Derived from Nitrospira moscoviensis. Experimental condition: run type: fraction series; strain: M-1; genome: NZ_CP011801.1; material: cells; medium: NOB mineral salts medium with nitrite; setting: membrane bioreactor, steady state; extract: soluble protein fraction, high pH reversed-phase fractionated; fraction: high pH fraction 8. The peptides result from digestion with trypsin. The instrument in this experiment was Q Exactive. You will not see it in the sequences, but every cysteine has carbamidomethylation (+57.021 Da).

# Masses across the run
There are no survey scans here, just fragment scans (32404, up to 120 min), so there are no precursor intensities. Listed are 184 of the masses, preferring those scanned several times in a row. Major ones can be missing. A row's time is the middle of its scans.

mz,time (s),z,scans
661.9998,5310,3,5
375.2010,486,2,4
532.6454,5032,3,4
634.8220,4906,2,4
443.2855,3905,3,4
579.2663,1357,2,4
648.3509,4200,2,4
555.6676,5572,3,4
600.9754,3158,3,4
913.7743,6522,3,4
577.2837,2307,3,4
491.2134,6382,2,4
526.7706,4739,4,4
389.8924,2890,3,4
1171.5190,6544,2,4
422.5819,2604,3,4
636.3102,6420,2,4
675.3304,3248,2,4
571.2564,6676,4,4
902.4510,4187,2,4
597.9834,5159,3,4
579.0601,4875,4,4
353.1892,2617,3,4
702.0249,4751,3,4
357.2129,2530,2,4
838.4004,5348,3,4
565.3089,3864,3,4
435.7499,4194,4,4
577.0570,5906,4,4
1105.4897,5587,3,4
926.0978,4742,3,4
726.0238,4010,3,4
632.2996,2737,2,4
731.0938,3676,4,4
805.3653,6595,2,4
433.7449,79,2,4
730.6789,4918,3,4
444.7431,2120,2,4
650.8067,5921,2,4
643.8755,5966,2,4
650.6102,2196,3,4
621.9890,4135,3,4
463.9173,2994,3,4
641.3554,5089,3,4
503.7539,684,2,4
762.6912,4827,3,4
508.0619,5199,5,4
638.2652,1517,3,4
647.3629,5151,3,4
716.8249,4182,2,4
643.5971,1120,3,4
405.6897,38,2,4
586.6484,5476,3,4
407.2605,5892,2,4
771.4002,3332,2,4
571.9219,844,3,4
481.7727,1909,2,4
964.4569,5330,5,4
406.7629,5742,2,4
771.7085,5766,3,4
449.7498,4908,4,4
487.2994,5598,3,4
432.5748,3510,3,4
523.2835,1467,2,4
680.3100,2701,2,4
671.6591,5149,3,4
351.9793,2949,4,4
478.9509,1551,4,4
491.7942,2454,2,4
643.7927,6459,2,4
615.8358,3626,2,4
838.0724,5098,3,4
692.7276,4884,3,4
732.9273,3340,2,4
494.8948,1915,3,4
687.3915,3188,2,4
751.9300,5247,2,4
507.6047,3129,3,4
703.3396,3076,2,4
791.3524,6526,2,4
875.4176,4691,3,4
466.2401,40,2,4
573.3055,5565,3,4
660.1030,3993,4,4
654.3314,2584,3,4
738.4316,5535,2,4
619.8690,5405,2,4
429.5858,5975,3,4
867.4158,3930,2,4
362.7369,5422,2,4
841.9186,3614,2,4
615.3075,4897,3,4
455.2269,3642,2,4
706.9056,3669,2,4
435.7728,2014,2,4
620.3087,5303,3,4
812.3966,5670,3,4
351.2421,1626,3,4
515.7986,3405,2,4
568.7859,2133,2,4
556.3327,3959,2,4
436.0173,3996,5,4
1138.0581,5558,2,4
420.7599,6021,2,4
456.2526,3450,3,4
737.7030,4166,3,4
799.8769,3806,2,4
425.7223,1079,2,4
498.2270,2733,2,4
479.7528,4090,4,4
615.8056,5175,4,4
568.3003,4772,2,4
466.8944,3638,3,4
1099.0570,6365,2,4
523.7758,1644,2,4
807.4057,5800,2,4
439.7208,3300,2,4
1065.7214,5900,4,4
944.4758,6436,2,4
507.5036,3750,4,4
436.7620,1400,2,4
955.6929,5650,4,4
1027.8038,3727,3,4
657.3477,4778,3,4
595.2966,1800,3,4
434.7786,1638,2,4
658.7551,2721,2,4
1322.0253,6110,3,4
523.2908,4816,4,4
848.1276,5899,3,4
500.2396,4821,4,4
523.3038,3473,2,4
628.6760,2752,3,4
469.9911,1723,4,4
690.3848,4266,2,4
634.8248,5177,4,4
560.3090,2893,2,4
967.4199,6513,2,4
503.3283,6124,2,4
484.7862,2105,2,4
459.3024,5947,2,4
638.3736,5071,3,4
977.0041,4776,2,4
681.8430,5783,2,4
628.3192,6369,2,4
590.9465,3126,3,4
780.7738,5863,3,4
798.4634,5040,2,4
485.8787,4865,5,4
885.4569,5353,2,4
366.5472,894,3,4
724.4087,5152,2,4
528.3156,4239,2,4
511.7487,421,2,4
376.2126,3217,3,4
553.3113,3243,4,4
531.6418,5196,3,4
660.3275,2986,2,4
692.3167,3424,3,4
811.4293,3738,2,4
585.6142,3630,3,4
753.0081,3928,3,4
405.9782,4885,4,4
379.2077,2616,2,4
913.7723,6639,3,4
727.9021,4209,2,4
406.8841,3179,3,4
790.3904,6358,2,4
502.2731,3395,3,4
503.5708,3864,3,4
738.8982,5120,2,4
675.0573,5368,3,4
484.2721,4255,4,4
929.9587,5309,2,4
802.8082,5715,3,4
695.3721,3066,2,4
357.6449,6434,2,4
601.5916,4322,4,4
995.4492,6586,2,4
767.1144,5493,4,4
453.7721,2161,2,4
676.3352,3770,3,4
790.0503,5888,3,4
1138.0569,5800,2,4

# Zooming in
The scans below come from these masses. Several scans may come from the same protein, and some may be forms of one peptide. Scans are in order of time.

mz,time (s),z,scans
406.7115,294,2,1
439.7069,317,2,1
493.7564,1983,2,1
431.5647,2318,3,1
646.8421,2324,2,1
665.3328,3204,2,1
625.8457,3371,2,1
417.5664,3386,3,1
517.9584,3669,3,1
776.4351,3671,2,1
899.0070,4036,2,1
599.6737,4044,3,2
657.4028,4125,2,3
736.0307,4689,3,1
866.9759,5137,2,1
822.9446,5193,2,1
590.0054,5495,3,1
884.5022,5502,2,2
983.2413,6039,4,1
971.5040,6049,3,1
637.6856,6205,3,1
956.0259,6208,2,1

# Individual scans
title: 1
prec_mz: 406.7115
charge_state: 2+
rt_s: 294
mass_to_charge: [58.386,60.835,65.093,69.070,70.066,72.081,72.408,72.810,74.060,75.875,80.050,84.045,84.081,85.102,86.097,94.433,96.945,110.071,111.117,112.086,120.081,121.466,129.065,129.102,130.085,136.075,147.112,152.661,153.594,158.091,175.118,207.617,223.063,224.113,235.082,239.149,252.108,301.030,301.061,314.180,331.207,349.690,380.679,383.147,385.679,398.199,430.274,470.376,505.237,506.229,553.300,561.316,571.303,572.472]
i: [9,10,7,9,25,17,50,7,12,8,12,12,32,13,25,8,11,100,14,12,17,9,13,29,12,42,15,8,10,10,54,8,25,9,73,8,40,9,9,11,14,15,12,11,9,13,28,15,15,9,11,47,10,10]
Possible identities: {"NHMVGVR": "99%"}
Peak assignments: 72.081 = immonium V, 110.071 = immonium H, 112.086 = immonium R-NH3, 158.091 = y1-NH3, 175.118 = y1, 224.113 = a2, 235.082 = b2-NH3, 252.108 = b2, 314.180 = y3-NH3, 331.207 = y3, 349.690 = y6^2, 383.147 = b3, 398.199 = precursor-NH3^2, 430.274 = y4, 561.316 = y5

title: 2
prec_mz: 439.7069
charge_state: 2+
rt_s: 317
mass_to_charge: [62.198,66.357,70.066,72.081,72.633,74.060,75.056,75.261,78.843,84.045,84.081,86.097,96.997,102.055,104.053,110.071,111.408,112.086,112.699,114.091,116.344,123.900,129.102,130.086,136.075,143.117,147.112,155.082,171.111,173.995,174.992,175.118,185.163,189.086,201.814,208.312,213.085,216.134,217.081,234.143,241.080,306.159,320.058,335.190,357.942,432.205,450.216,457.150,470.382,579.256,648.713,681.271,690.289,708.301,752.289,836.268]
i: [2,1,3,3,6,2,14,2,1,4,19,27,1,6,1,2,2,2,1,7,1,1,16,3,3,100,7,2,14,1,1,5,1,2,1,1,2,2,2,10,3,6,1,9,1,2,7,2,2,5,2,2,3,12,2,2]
Possible identities: {"GIEEDTSK": "99%"}
Peak assignments: 74.060 = immonium T, 84.045 = immonium E-H2O, 84.081 = immonium K-NH3, 86.097 = immonium L/I, 102.055 = immonium E, 129.102 = y1-H2O, 130.086 = y1-NH3, 143.117 = a2, 147.112 = y1, 171.111 = b2, 189.086 = int. TS, 216.134 = y2-H2O, 217.081 = int. DT, 234.143 = y2, 335.190 = y3, 432.205 = y4-H2O, 450.216 = y4, 579.256 = y5, 690.289 = y6-H2O, 708.301 = y6

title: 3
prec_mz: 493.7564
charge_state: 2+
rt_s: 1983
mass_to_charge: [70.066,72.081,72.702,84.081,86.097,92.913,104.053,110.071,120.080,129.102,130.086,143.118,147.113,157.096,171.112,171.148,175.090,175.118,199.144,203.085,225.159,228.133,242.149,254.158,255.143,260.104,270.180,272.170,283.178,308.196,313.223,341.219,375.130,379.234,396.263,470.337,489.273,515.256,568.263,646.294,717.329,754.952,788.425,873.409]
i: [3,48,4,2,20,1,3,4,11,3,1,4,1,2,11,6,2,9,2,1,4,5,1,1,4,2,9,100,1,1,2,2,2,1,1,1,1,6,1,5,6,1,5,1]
Possible identities: {"LGVAMGADPR": "99%"}
Peak assignments: 70.066 = immonium P, 72.081 = immonium V, 86.097 = immonium L/I, 104.053 = immonium M, 129.102 = int. GV-CO, 143.118 = a2, 157.096 = int. GV, 171.112 = b2, 175.090 = int. AM-CO, 175.118 = y1, 203.085 = int. AM, 228.133 = int. GVA, 254.158 = y2-H2O, 255.143 = y2-NH3, 260.104 = int. AMG, 270.180 = b3, 272.170 = y2, 313.223 = a4, 341.219 = b4, 375.130 = int. MGAD, 515.256 = y5, 646.294 = y6, 717.329 = y7

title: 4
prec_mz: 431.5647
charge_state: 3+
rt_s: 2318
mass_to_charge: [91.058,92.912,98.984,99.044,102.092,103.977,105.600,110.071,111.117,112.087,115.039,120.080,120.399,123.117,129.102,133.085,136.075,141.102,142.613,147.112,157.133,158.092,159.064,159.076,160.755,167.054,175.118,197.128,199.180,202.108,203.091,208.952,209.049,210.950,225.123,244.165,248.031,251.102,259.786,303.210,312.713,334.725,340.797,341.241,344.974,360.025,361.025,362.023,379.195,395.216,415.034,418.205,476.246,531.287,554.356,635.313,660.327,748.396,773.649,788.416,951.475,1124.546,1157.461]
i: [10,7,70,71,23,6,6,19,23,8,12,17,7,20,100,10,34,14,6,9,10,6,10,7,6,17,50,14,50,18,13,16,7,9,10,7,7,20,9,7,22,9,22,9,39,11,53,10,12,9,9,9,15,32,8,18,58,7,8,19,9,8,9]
Possible identities: {"ILDYKEIQDR": "99%"}
Peak assignments: 112.087 = immonium R-NH3, 136.075 = immonium Y, 158.092 = y1-NH3, 175.118 = y1, 199.180 = a2, 418.205 = y3, 476.246 = y7^2, 531.287 = y4, 660.327 = y5, 788.416 = y6, 951.475 = y7

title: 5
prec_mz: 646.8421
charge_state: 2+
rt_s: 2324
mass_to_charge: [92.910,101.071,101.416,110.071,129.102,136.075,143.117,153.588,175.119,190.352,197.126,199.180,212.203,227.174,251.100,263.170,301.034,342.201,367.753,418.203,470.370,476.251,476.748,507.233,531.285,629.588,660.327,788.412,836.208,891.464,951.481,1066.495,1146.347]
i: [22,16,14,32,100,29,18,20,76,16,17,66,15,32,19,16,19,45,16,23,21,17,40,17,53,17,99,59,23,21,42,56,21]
Same neutral mass as scan 4, in a different charge state and at about the same time. Shared peaks include scan 4's y1, y3, y4, y5, y6, y7 and y7^2.
Possible identities: {"ILDYKEIQDR": "99%"}
Peak assignments: 101.071 = immonium Q, 136.075 = immonium Y, 175.119 = y1, 199.180 = a2, 227.174 = b2, 342.201 = b3, 418.203 = y3, 476.251 = y7^2, 531.285 = y4, 660.327 = y5, 788.412 = y6, 951.481 = y7, 1066.495 = y8

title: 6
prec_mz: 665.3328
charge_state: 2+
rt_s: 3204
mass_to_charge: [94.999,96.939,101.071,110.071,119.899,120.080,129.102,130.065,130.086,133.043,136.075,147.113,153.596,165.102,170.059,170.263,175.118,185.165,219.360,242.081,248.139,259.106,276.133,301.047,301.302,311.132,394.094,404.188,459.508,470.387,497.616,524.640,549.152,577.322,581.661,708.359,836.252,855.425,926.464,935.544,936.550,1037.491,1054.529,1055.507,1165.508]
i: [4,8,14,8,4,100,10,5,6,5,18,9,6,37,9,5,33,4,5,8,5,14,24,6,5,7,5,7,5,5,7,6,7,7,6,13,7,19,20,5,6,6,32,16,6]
Possible identities: {"FQQAFMTSTLR": "99%"}
Peak assignments: 101.071 = immonium Q, 120.080 = immonium F, 175.118 = y1, 248.139 = a2, 259.106 = b2-NH3, 276.133 = b2, 404.188 = b3, 577.322 = y5, 708.359 = y6, 855.425 = y7, 926.464 = y8, 1037.491 = y9-NH3, 1054.529 = y9

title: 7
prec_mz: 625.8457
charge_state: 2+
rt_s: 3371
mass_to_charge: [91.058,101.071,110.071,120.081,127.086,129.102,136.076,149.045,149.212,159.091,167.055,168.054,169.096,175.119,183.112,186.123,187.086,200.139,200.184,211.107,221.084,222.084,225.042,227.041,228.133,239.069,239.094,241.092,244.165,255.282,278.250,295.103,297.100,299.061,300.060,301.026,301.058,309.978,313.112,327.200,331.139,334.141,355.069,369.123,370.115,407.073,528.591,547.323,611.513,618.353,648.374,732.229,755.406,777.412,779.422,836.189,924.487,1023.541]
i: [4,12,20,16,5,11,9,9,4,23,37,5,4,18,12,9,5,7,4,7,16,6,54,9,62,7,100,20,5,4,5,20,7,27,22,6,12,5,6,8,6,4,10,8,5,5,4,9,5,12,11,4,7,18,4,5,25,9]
Possible identities: {"LNVFETFRPK": "99%"}
Peak assignments: 120.081 = immonium F, 129.102 = y1-H2O, 200.139 = a2, 211.107 = b2-NH3, 228.133 = b2, 244.165 = y2, 327.200 = b3, 547.323 = y4, 648.374 = y5, 777.412 = y6, 924.487 = y7, 1023.541 = y8

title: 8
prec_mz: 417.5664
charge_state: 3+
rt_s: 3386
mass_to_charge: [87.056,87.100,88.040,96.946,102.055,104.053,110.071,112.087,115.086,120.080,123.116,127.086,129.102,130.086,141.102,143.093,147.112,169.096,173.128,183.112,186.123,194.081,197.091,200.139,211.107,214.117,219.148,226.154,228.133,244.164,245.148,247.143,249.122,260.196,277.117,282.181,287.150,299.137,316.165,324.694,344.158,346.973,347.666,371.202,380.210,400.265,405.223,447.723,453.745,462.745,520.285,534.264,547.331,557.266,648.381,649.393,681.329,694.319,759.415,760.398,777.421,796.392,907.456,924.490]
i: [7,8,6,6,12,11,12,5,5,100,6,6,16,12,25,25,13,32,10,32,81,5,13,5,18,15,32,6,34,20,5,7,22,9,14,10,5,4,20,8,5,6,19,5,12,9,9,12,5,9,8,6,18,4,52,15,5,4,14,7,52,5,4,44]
Same neutral mass as scan 7, at another charge and at about the same time. Recurring here: that scan's b2, y2, y4, y5, y6 and y7.
Possible identities: {"LNVFETFRPK": "99%"}
Peak assignments: 87.056 = immonium N, 102.055 = immonium E, 112.087 = immonium R-NH3, 120.080 = immonium F, 129.102 = y1-H2O, 130.086 = y1-NH3, 147.112 = y1, 186.123 = int. NV-CO, 200.139 = a2, 211.107 = b2-NH3, 214.117 = int. NV, 219.148 = int. VF-CO, 226.154 = y2-H2O, 228.133 = b2, 244.164 = y2, 247.143 = int. VF, 249.122 = int. TF, 277.117 = int. FE, 324.694 = y5^2, 380.210 = y6-H2O^2, 400.265 = y3, 405.223 = int. TFR, 453.745 = y7-H2O^2, 462.745 = y7^2, 534.264 = int. ETFR, 547.331 = y4, 648.381 = y5, 759.415 = y6-H2O, 760.398 = y6-NH3, 777.421 = y6, 907.456 = y7-NH3, 924.490 = y7

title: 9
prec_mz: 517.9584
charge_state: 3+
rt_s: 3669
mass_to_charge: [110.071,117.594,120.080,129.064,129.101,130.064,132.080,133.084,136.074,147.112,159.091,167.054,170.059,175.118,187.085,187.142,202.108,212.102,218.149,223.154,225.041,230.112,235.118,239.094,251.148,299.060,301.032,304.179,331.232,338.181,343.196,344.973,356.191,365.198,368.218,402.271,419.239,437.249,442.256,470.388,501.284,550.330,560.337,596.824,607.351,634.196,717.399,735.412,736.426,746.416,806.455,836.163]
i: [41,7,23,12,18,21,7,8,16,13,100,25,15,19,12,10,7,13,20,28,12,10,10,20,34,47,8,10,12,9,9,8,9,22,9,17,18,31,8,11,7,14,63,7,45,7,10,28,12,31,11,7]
Possible identities: {"HISVIGAGAWGTALAK": "99%"}
Peak assignments: 110.071 = immonium H, 129.064 = int. GA, 129.101 = y1-H2O, 147.112 = y1, 159.091 = immonium W, 212.102 = int. GTA-H2O, 218.149 = y2, 223.154 = a2, 230.112 = int. GTA, 251.148 = b2, 304.179 = b6^2, 331.232 = y3, 338.181 = b3, 343.196 = int. GTAL, 365.198 = y7-NH3^2, 402.271 = y4, 419.239 = b4-H2O, 437.249 = b4, 550.330 = b5, 560.337 = y6, 607.351 = b6, 717.399 = b8-H2O, 735.412 = b8, 746.416 = y7, 806.455 = b9

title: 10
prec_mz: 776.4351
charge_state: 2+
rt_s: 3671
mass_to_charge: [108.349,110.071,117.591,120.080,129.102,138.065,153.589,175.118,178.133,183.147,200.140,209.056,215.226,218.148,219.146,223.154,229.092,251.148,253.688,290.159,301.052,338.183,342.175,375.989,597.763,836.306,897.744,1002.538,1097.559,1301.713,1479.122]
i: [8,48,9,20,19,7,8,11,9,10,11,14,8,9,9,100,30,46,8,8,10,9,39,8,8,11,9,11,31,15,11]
Same neutral mass as scan 9, in a different charge state and at about the same time. Shared peaks include scan 9's b2, b3 and y2.
Possible identities: {"HISVIGAGAWGTALAK": "90%"}
Peak assignments: 110.071 = immonium H, 129.102 = y1-H2O, 200.140 = y2-H2O, 218.148 = y2, 223.154 = a2, 251.148 = b2, 338.183 = b3, 1002.538 = y11, 1301.713 = y14

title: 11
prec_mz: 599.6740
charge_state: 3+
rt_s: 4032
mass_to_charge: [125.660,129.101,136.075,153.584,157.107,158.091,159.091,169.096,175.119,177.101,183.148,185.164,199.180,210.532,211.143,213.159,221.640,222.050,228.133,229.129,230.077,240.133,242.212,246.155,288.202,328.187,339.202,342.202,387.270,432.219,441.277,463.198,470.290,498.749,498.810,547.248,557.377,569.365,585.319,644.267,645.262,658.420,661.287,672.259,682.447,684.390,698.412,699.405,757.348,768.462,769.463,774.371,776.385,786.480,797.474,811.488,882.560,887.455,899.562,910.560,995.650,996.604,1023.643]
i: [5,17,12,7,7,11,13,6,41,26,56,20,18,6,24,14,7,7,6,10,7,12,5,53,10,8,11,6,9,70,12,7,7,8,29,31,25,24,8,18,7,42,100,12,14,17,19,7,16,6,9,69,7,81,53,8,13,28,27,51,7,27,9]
Possible identities: {"VLEKVDILIINDGEAR": "99%"}
Peak assignments: 157.107 = y1-H2O, 158.091 = y1-NH3, 175.119 = y1, 185.164 = a2, 213.159 = b2, 228.133 = int. IN, 229.129 = y2-NH3, 230.077 = int. ND, 246.155 = y2, 328.187 = int. VDI, 342.202 = b3, 432.219 = y4, 547.248 = y5, 569.365 = b5, 644.267 = y6-NH3, 661.287 = y6, 684.390 = b6, 757.348 = y7-NH3, 774.371 = y7, 797.474 = b7, 882.560 = a8, 887.455 = y8, 910.560 = b8, 995.650 = a9, 1023.643 = b9

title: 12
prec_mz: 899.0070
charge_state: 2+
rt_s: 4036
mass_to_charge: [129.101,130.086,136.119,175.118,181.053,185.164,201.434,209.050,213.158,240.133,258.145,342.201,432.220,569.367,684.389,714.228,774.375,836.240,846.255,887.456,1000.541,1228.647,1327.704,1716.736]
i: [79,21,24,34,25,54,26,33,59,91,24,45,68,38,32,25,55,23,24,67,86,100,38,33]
Same neutral mass as scan 11, in a different charge state and at about the same time. Recurring here: that scan's b2, b3, b5, b6, y1, y4, y7 and y8.
Possible identities: {"VLEKVDILIINDGEAR": "99%"}
Peak assignments: 175.118 = y1, 185.164 = a2, 213.158 = b2, 240.133 = int. EK-H2O, 258.145 = int. EK, 342.201 = b3, 432.220 = y4, 569.367 = b5, 684.389 = b6, 774.375 = y7, 887.456 = y8, 1000.541 = y9, 1228.647 = y11, 1327.704 = y12

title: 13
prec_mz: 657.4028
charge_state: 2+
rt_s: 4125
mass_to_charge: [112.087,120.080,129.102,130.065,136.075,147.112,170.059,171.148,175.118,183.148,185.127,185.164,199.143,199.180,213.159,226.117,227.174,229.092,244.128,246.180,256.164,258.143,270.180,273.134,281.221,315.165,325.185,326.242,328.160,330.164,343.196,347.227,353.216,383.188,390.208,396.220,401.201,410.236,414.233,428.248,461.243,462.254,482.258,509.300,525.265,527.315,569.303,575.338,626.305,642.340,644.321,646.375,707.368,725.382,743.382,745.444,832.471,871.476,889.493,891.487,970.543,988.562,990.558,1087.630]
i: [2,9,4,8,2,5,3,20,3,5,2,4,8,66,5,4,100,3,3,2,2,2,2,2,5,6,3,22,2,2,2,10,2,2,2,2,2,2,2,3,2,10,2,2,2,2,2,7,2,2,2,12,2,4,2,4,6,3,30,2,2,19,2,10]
Possible identities: {"LLVVGSVALDTVK": "99%"}
Peak assignments: 129.102 = y1-H2O, 147.112 = y1, 171.148 = int. VV-CO, 185.127 = int. AL, 185.164 = int. LV-CO, 199.143 = int. VV, 199.180 = a2, 213.159 = int. LV, 226.117 = int. VGS-H2O, 227.174 = b2, 244.128 = int. VGS, 246.180 = y2, 256.164 = int. VVG, 258.143 = int. SVA, 315.165 = int. GSVA, 326.242 = b3, 330.164 = int. LDT, 343.196 = int. VVGS, 347.227 = y3, 401.201 = int. ALDT, 462.254 = y4, 575.338 = y5, 646.375 = y6, 745.444 = y7, 832.471 = y8, 871.476 = y9-H2O, 889.493 = y9, 970.543 = y10-H2O, 988.562 = y10, 1087.630 = y11

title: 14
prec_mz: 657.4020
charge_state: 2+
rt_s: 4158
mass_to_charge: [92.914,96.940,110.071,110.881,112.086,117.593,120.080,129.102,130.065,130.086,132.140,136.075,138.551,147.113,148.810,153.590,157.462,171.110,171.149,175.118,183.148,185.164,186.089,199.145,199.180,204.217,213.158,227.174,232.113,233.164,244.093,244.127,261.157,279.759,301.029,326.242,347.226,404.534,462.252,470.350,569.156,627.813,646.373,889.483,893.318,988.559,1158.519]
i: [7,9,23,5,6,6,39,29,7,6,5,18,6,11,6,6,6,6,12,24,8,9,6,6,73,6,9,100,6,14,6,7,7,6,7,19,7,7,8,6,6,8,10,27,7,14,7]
The same precursor as scan 13. Recurring here: that scan's b2, b3, y1, y3, y4, y6, y9 and y10.
Possible identities: {"LLVVGSVALDTVK": "99%"}
Peak assignments: 129.102 = y1-H2O, 130.086 = y1-NH3, 147.113 = y1, 171.110 = int. VA, 185.164 = int. LV-CO, 199.180 = a2, 213.158 = int. LV, 227.174 = b2, 244.127 = int. VGS, 326.242 = b3, 347.226 = y3, 462.252 = y4, 646.373 = y6, 889.483 = y9, 988.559 = y10

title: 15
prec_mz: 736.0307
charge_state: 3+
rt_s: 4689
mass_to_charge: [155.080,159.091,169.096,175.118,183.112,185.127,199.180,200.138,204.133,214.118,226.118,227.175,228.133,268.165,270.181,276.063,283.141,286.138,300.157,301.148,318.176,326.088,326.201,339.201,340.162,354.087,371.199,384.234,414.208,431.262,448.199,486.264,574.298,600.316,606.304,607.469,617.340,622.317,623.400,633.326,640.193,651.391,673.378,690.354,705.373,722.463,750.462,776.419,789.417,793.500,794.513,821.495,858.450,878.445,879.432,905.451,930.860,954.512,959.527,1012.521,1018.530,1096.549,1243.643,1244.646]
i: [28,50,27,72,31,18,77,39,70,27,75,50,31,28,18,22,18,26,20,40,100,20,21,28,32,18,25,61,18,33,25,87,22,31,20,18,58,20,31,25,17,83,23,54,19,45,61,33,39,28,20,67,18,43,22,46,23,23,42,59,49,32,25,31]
Possible identities: {"VQRPGLVACDTMNFWINGK": "99%"}
Peak assignments: 159.091 = immonium W, 200.138 = a2, 204.133 = y2, 228.133 = b2, 268.165 = int. PGL, 270.181 = int. GLV, 301.148 = y3-NH3, 318.176 = y3, 326.201 = b6^2, 384.234 = b3, 431.262 = y4, 448.199 = int. NFW, 600.316 = y5-NH3, 617.340 = y5, 623.400 = a6, 651.391 = b6, 722.463 = a7, 750.462 = b7, 793.500 = a8, 821.495 = b8, 878.445 = y7, 1096.549 = b10

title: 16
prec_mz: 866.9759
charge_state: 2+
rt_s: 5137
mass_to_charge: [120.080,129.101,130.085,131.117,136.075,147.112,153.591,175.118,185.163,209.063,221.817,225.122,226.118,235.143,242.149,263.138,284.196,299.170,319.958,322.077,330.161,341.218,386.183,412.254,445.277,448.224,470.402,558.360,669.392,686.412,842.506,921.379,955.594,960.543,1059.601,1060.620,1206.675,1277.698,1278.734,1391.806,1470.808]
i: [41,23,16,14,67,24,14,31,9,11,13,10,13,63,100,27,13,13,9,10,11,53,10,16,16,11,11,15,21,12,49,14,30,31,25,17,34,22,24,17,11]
Possible identities: {"VYADTDLLGVQLGGALK": "90%"}
Peak assignments: 129.101 = y1-H2O, 130.085 = y1-NH3, 136.075 = immonium Y, 147.112 = y1, 235.143 = a2, 242.149 = int. GAL, 263.138 = b2, 284.196 = int. LLG, 299.170 = int. QLG, 341.218 = int. VQL, 445.277 = y5, 558.360 = y6, 669.392 = y7-NH3, 686.412 = y7, 842.506 = y9, 955.594 = y10, 1470.808 = y15

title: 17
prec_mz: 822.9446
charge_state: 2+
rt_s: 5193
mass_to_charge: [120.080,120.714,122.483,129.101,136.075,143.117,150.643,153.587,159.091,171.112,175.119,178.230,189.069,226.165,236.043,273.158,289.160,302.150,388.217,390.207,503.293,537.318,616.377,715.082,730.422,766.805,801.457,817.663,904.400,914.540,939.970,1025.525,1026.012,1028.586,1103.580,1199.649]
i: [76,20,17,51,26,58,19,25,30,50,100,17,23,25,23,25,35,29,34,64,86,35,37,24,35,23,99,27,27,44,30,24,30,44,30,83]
Possible identities: {"AVAGFGNNLANILTGGR": "99%"}
Peak assignments: 120.080 = immonium F, 143.117 = a2, 171.112 = b2, 175.119 = y1, 289.160 = y3, 390.207 = y4, 503.293 = y5, 616.377 = y6, 730.422 = y7, 801.457 = y8, 914.540 = y9, 1028.586 = y10, 1199.649 = y12

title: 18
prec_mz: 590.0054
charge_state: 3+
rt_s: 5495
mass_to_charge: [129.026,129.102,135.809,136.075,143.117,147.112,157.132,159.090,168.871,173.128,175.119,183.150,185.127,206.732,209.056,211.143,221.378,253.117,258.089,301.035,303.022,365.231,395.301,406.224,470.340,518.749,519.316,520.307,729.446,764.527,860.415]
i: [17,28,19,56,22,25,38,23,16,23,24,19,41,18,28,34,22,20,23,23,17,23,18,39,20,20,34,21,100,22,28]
Possible identities: {"ALAPCLSNIVPLISATK": "90%"}
Peak assignments: 129.102 = y1-H2O, 147.112 = y1, 157.132 = a2, 185.127 = b2, 365.231 = y7^2, 406.224 = y4, 519.316 = y5, 729.446 = y7

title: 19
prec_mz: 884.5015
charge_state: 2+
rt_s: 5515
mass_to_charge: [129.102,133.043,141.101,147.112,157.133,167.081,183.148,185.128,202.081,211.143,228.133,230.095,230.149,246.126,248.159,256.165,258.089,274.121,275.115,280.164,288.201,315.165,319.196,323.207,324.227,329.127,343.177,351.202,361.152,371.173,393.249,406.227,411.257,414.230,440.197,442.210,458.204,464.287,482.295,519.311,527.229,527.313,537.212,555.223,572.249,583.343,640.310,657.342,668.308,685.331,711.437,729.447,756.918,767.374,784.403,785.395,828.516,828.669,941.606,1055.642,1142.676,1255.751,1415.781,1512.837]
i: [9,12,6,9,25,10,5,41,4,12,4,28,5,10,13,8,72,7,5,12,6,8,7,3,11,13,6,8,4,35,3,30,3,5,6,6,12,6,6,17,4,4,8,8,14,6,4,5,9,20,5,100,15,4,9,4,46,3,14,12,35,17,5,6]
The same neutral mass as scan 18, at another charge and at about the same time. Recurring here: that scan's b2, y1, y4, y5 and y7.
Possible identities: {"ALAPCLSNIVPLISATK": "99%"}
Peak assignments: 129.102 = y1-H2O, 133.043 = immonium C(cam), 147.112 = y1, 157.133 = a2, 183.148 = int. PL-CO, 185.128 = b2, 202.081 = int. SN, 211.143 = int. PL, 228.133 = int. NI, 230.095 = int. PC-CO, 230.149 = y2-H2O, 246.126 = int. CL-CO, 248.159 = y2, 256.165 = b3, 258.089 = int. PC, 274.121 = int. CL, 315.165 = int. LSN, 319.196 = y3, 324.227 = int. PLI, 329.127 = int. APC, 361.152 = int. CLS, 371.173 = int. PCL, 406.227 = y4, 411.257 = int. PLIS, 414.230 = int. SNIV, 442.210 = int. LAPC, 458.204 = int. PCLS, 482.295 = int. PLISA, 519.311 = y5, 572.249 = int. PCLSN, 583.343 = int. PLISAT, 685.331 = int. PCLSNI, 711.437 = y7-H2O, 729.447 = y7, 756.918 = y14^2, 828.516 = y8, 941.606 = y9, 1055.642 = y10, 1142.676 = y11, 1255.751 = y12, 1415.781 = y13, 1512.837 = y14

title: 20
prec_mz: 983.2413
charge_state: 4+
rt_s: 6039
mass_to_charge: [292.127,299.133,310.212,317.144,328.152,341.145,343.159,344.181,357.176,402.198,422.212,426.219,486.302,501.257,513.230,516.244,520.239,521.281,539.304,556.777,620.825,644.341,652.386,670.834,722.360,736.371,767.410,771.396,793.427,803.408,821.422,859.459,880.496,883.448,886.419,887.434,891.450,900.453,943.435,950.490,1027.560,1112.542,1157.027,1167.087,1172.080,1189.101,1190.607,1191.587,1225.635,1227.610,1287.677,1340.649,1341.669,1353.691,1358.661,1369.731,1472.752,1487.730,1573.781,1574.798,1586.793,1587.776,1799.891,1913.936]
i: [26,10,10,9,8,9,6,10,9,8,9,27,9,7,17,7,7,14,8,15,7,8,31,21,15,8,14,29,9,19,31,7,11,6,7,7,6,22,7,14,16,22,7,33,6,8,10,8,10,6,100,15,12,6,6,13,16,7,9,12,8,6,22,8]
Possible identities: {"LGGGHVGGSVYQLDFVSTQINPETGQPYFLDLIGGHR via the M+1 peak": "98%"}
Peak assignments: 292.127 = int. YQ, 299.133 = int. STQ-H2O, 317.144 = int. STQ, 328.152 = int. PET, 341.145 = int. NPE, 357.176 = int. QLD, 422.212 = b5, 426.219 = y4, 513.230 = int. PETGQ, 520.239 = int. YQLD, 521.281 = b6, 539.304 = y5, 556.777 = b12^2, 644.341 = y11^2, 652.386 = y6, 670.834 = b14^2, 722.360 = b9, 767.410 = y7, 793.427 = a10, 803.408 = b10-H2O, 821.422 = b10, 880.496 = y8, 891.450 = y16-H2O^2, 900.453 = y16^2, 1027.560 = y9, 1112.542 = b12, 1172.080 = y21^2, 1225.635 = b13, 1287.677 = y11, 1340.649 = b14, 1472.752 = y13, 1487.730 = b15, 1573.781 = y14, 1574.798 = y14 M+1, 1586.793 = b16, 1799.891 = y16, 1913.936 = y17

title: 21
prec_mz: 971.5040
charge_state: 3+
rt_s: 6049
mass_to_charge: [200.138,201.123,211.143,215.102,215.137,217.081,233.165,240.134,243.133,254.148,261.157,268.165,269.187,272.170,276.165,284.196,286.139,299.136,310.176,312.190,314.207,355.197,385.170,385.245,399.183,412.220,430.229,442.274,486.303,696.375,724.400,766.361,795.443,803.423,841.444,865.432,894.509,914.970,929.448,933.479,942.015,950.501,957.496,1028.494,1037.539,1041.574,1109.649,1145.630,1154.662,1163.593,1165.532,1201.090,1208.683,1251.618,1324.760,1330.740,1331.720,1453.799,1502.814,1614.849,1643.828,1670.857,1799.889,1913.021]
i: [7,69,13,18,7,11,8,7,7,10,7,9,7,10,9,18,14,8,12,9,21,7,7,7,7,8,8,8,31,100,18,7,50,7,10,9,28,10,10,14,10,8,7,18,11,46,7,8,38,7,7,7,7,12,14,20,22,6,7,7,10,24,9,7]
Possible identities: {"TVIATGSIADALEGCEGILFVVPSHVTR": "99%"}
Peak assignments: 201.123 = b2, 215.137 = int. LE-CO, 233.165 = int. LF-CO, 243.133 = int. LE, 261.157 = int. LF, 276.165 = y2, 284.196 = int. VIA, 314.207 = b3, 385.245 = b4, 696.375 = y6, 795.443 = y7, 894.509 = y8, 1041.574 = y9, 1154.662 = y10, 1324.760 = y12, 1453.799 = y13, 1670.857 = y15, 1799.889 = y16

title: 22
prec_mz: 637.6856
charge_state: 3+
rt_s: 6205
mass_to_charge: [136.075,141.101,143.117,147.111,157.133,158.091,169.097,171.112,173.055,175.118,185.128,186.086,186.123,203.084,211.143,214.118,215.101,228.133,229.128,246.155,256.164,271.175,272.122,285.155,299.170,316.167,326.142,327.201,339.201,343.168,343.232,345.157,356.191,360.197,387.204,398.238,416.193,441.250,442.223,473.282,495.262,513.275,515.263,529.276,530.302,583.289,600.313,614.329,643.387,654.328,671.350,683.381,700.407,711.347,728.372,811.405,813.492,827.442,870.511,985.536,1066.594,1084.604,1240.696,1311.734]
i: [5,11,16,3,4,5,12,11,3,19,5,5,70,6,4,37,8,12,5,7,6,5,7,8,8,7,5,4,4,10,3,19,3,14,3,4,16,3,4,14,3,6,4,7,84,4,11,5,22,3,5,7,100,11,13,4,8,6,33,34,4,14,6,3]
Possible identities: {"NVMALAAGVVDGLGLGLNAR": "99%"}
Peak assignments: 143.117 = int. GL-CO, 157.133 = int. AL-CO, 158.091 = y1-NH3, 171.112 = int. GL, 173.055 = int. DG, 175.118 = y1, 185.128 = int. AL, 186.086 = int. NA, 186.123 = a2, 203.084 = int. MA, 214.118 = b2, 215.101 = int. VD, 228.133 = int. LN, 229.128 = y2-NH3, 246.155 = y2, 256.164 = int. ALA, 272.122 = int. VDG, 285.155 = int. GLN, 299.170 = int. LNA, 316.167 = int. MAL, 327.201 = int. ALAA, 343.168 = y3-NH3, 345.157 = b3, 356.191 = int. GLNA, 360.197 = y3, 387.204 = int. MALA, 398.238 = int. LGLN, 416.193 = b4, 473.282 = y4, 513.275 = y5-NH3, 529.276 = b5, 530.302 = y5, 583.289 = b6-NH3, 600.313 = b6, 643.387 = y6, 654.328 = b7-NH3, 671.350 = b7, 683.381 = y7-NH3, 700.407 = y7, 711.347 = b8-NH3, 728.372 = b8, 813.492 = y8, 827.442 = b9, 870.511 = y9, 985.536 = y10, 1066.594 = y11-H2O, 1084.604 = y11, 1240.696 = y13, 1311.734 = y14

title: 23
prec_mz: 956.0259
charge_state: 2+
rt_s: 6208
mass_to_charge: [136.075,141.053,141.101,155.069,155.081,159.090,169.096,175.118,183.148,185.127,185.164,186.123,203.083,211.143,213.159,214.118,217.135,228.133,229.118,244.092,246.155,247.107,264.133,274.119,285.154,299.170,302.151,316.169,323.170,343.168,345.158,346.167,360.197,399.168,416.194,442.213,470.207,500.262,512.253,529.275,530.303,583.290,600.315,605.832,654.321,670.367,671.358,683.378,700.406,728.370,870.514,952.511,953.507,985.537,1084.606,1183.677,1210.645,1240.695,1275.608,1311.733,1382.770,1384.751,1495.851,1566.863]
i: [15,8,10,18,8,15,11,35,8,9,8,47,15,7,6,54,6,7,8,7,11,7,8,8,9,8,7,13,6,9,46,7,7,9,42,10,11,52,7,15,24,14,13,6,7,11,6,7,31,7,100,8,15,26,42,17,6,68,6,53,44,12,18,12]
The same neutral mass as scan 22, in a different charge state and at about the same time. The peaks in common include scan 22's y3, y5, y7, y9, y10, y11, y13 and y14.
Possible identities: {"NVMALAAGVVDGLGLGLNAR": "99%"}
Peak assignments: 175.118 = y1, 185.127 = int. AL, 186.123 = a2, 203.083 = int. MA, 214.118 = b2, 228.133 = int. LN, 246.155 = y2, 285.154 = int. GLN, 299.170 = int. LNA, 302.151 = int. VMA, 316.169 = int. MAL, 343.168 = y3-NH3, 345.158 = b3, 360.197 = y3, 399.168 = b4-NH3, 416.194 = b4, 512.253 = b5-NH3, 529.275 = b5, 530.303 = y5, 583.290 = b6-NH3, 600.315 = b6, 654.321 = b7-NH3, 671.358 = b7, 683.378 = y7-NH3, 700.406 = y7, 728.370 = b8, 870.514 = y9, 985.537 = y10, 1084.606 = y11, 1183.677 = y12, 1240.695 = y13, 1311.733 = y14, 1382.770 = y15, 1495.851 = y16

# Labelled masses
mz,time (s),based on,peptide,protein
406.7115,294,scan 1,NHMVGVR,gpsA
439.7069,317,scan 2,GIEEDTSK,gpsA
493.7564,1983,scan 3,LGVAMGADPR,gpsA
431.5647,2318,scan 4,ILDYKEIQDR,"Putative Carbohydrate/purine kinase, PfkB family (A0A0K2GGL4)"
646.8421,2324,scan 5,ILDYKEIQDR,"Putative Carbohydrate/purine kinase, PfkB family (A0A0K2GGL4)"
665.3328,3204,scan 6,FQQAFMTSTLR,gpsA
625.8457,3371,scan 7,LNVFETFRPK,"Putative Carbohydrate/purine kinase, PfkB family (A0A0K2GGL4)"
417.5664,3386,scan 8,LNVFETFRPK,"Putative Carbohydrate/purine kinase, PfkB family (A0A0K2GGL4)"
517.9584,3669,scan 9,HISVIGAGAWGTALAK,gpsA
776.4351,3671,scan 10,HISVIGAGAWGTALAK,gpsA
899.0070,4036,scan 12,VLEKVDILIINDGEAR,"Putative Carbohydrate/purine kinase, PfkB family (A0A0K2GGL4)"
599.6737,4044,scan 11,VLEKVDILIINDGEAR,"Putative Carbohydrate/purine kinase, PfkB family (A0A0K2GGL4)"
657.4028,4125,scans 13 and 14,LLVVGSVALDTVK,"Putative Carbohydrate/purine kinase, PfkB family (A0A0K2GGL4)"
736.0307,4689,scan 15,VQRPGLVACDTMNFWINGK,"Putative Carbohydrate/purine kinase, PfkB family (A0A0K2GGL4)"
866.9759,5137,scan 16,VYADTDLLGVQLGGALK,gpsA
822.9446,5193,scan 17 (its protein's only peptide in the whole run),AVAGFGNNLANILTGGR,Haemolysin-type calcium binding-related domain-containing protein (A0A0K2G9D8) (rests on one peptide)
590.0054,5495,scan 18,ALAPCLSNIVPLISATK,gpsA
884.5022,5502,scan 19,ALAPCLSNIVPLISATK,gpsA
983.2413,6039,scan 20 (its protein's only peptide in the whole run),LGGGHVGGSVYQLDFVSTQINPETGQPYFLDLIGGHR via the M+1 peak,Haemolysin-type calcium binding-related domain-containing protein (A0A0K2G9D8) (rests on one peptide)
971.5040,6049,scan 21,TVIATGSIADALEGCEGILFVVPSHVTR,gpsA
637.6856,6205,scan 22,NVMALAAGVVDGLGLGLNAR,gpsA
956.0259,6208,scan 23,NVMALAAGVVDGLGLGLNAR,gpsA

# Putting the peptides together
- Scans 1, 2, 3, 6, 9, 10, 16, 18, 19, 21, 22 and 23: 9 peptides of Glycerol-3-phosphate dehydrogenase [NAD(P)+] (gpsA, A0A0K2G7I1). These scans cover residues 8-23, 63-90, 95-119, 170-217, 231-240 and 262-268 of its 341 residues.
- Scans 4, 5, 7, 8, 11, 12, 13, 14 and 15: 5 peptides of Putative Carbohydrate/purine kinase, PfkB family (NITMOv2_3689, A0A0K2GGL4). These scans cover residues 4-16, 99-108, 136-154, 161-176 and 281-290 of its 304 residues.
- Scans 17 and 20: 2 peptides of Haemolysin-type calcium binding-related domain-containing protein (NITMOv2_1155, A0A0K2G9D8). These scans cover residues 222-258 and 2072-2088 of its 3578 residues.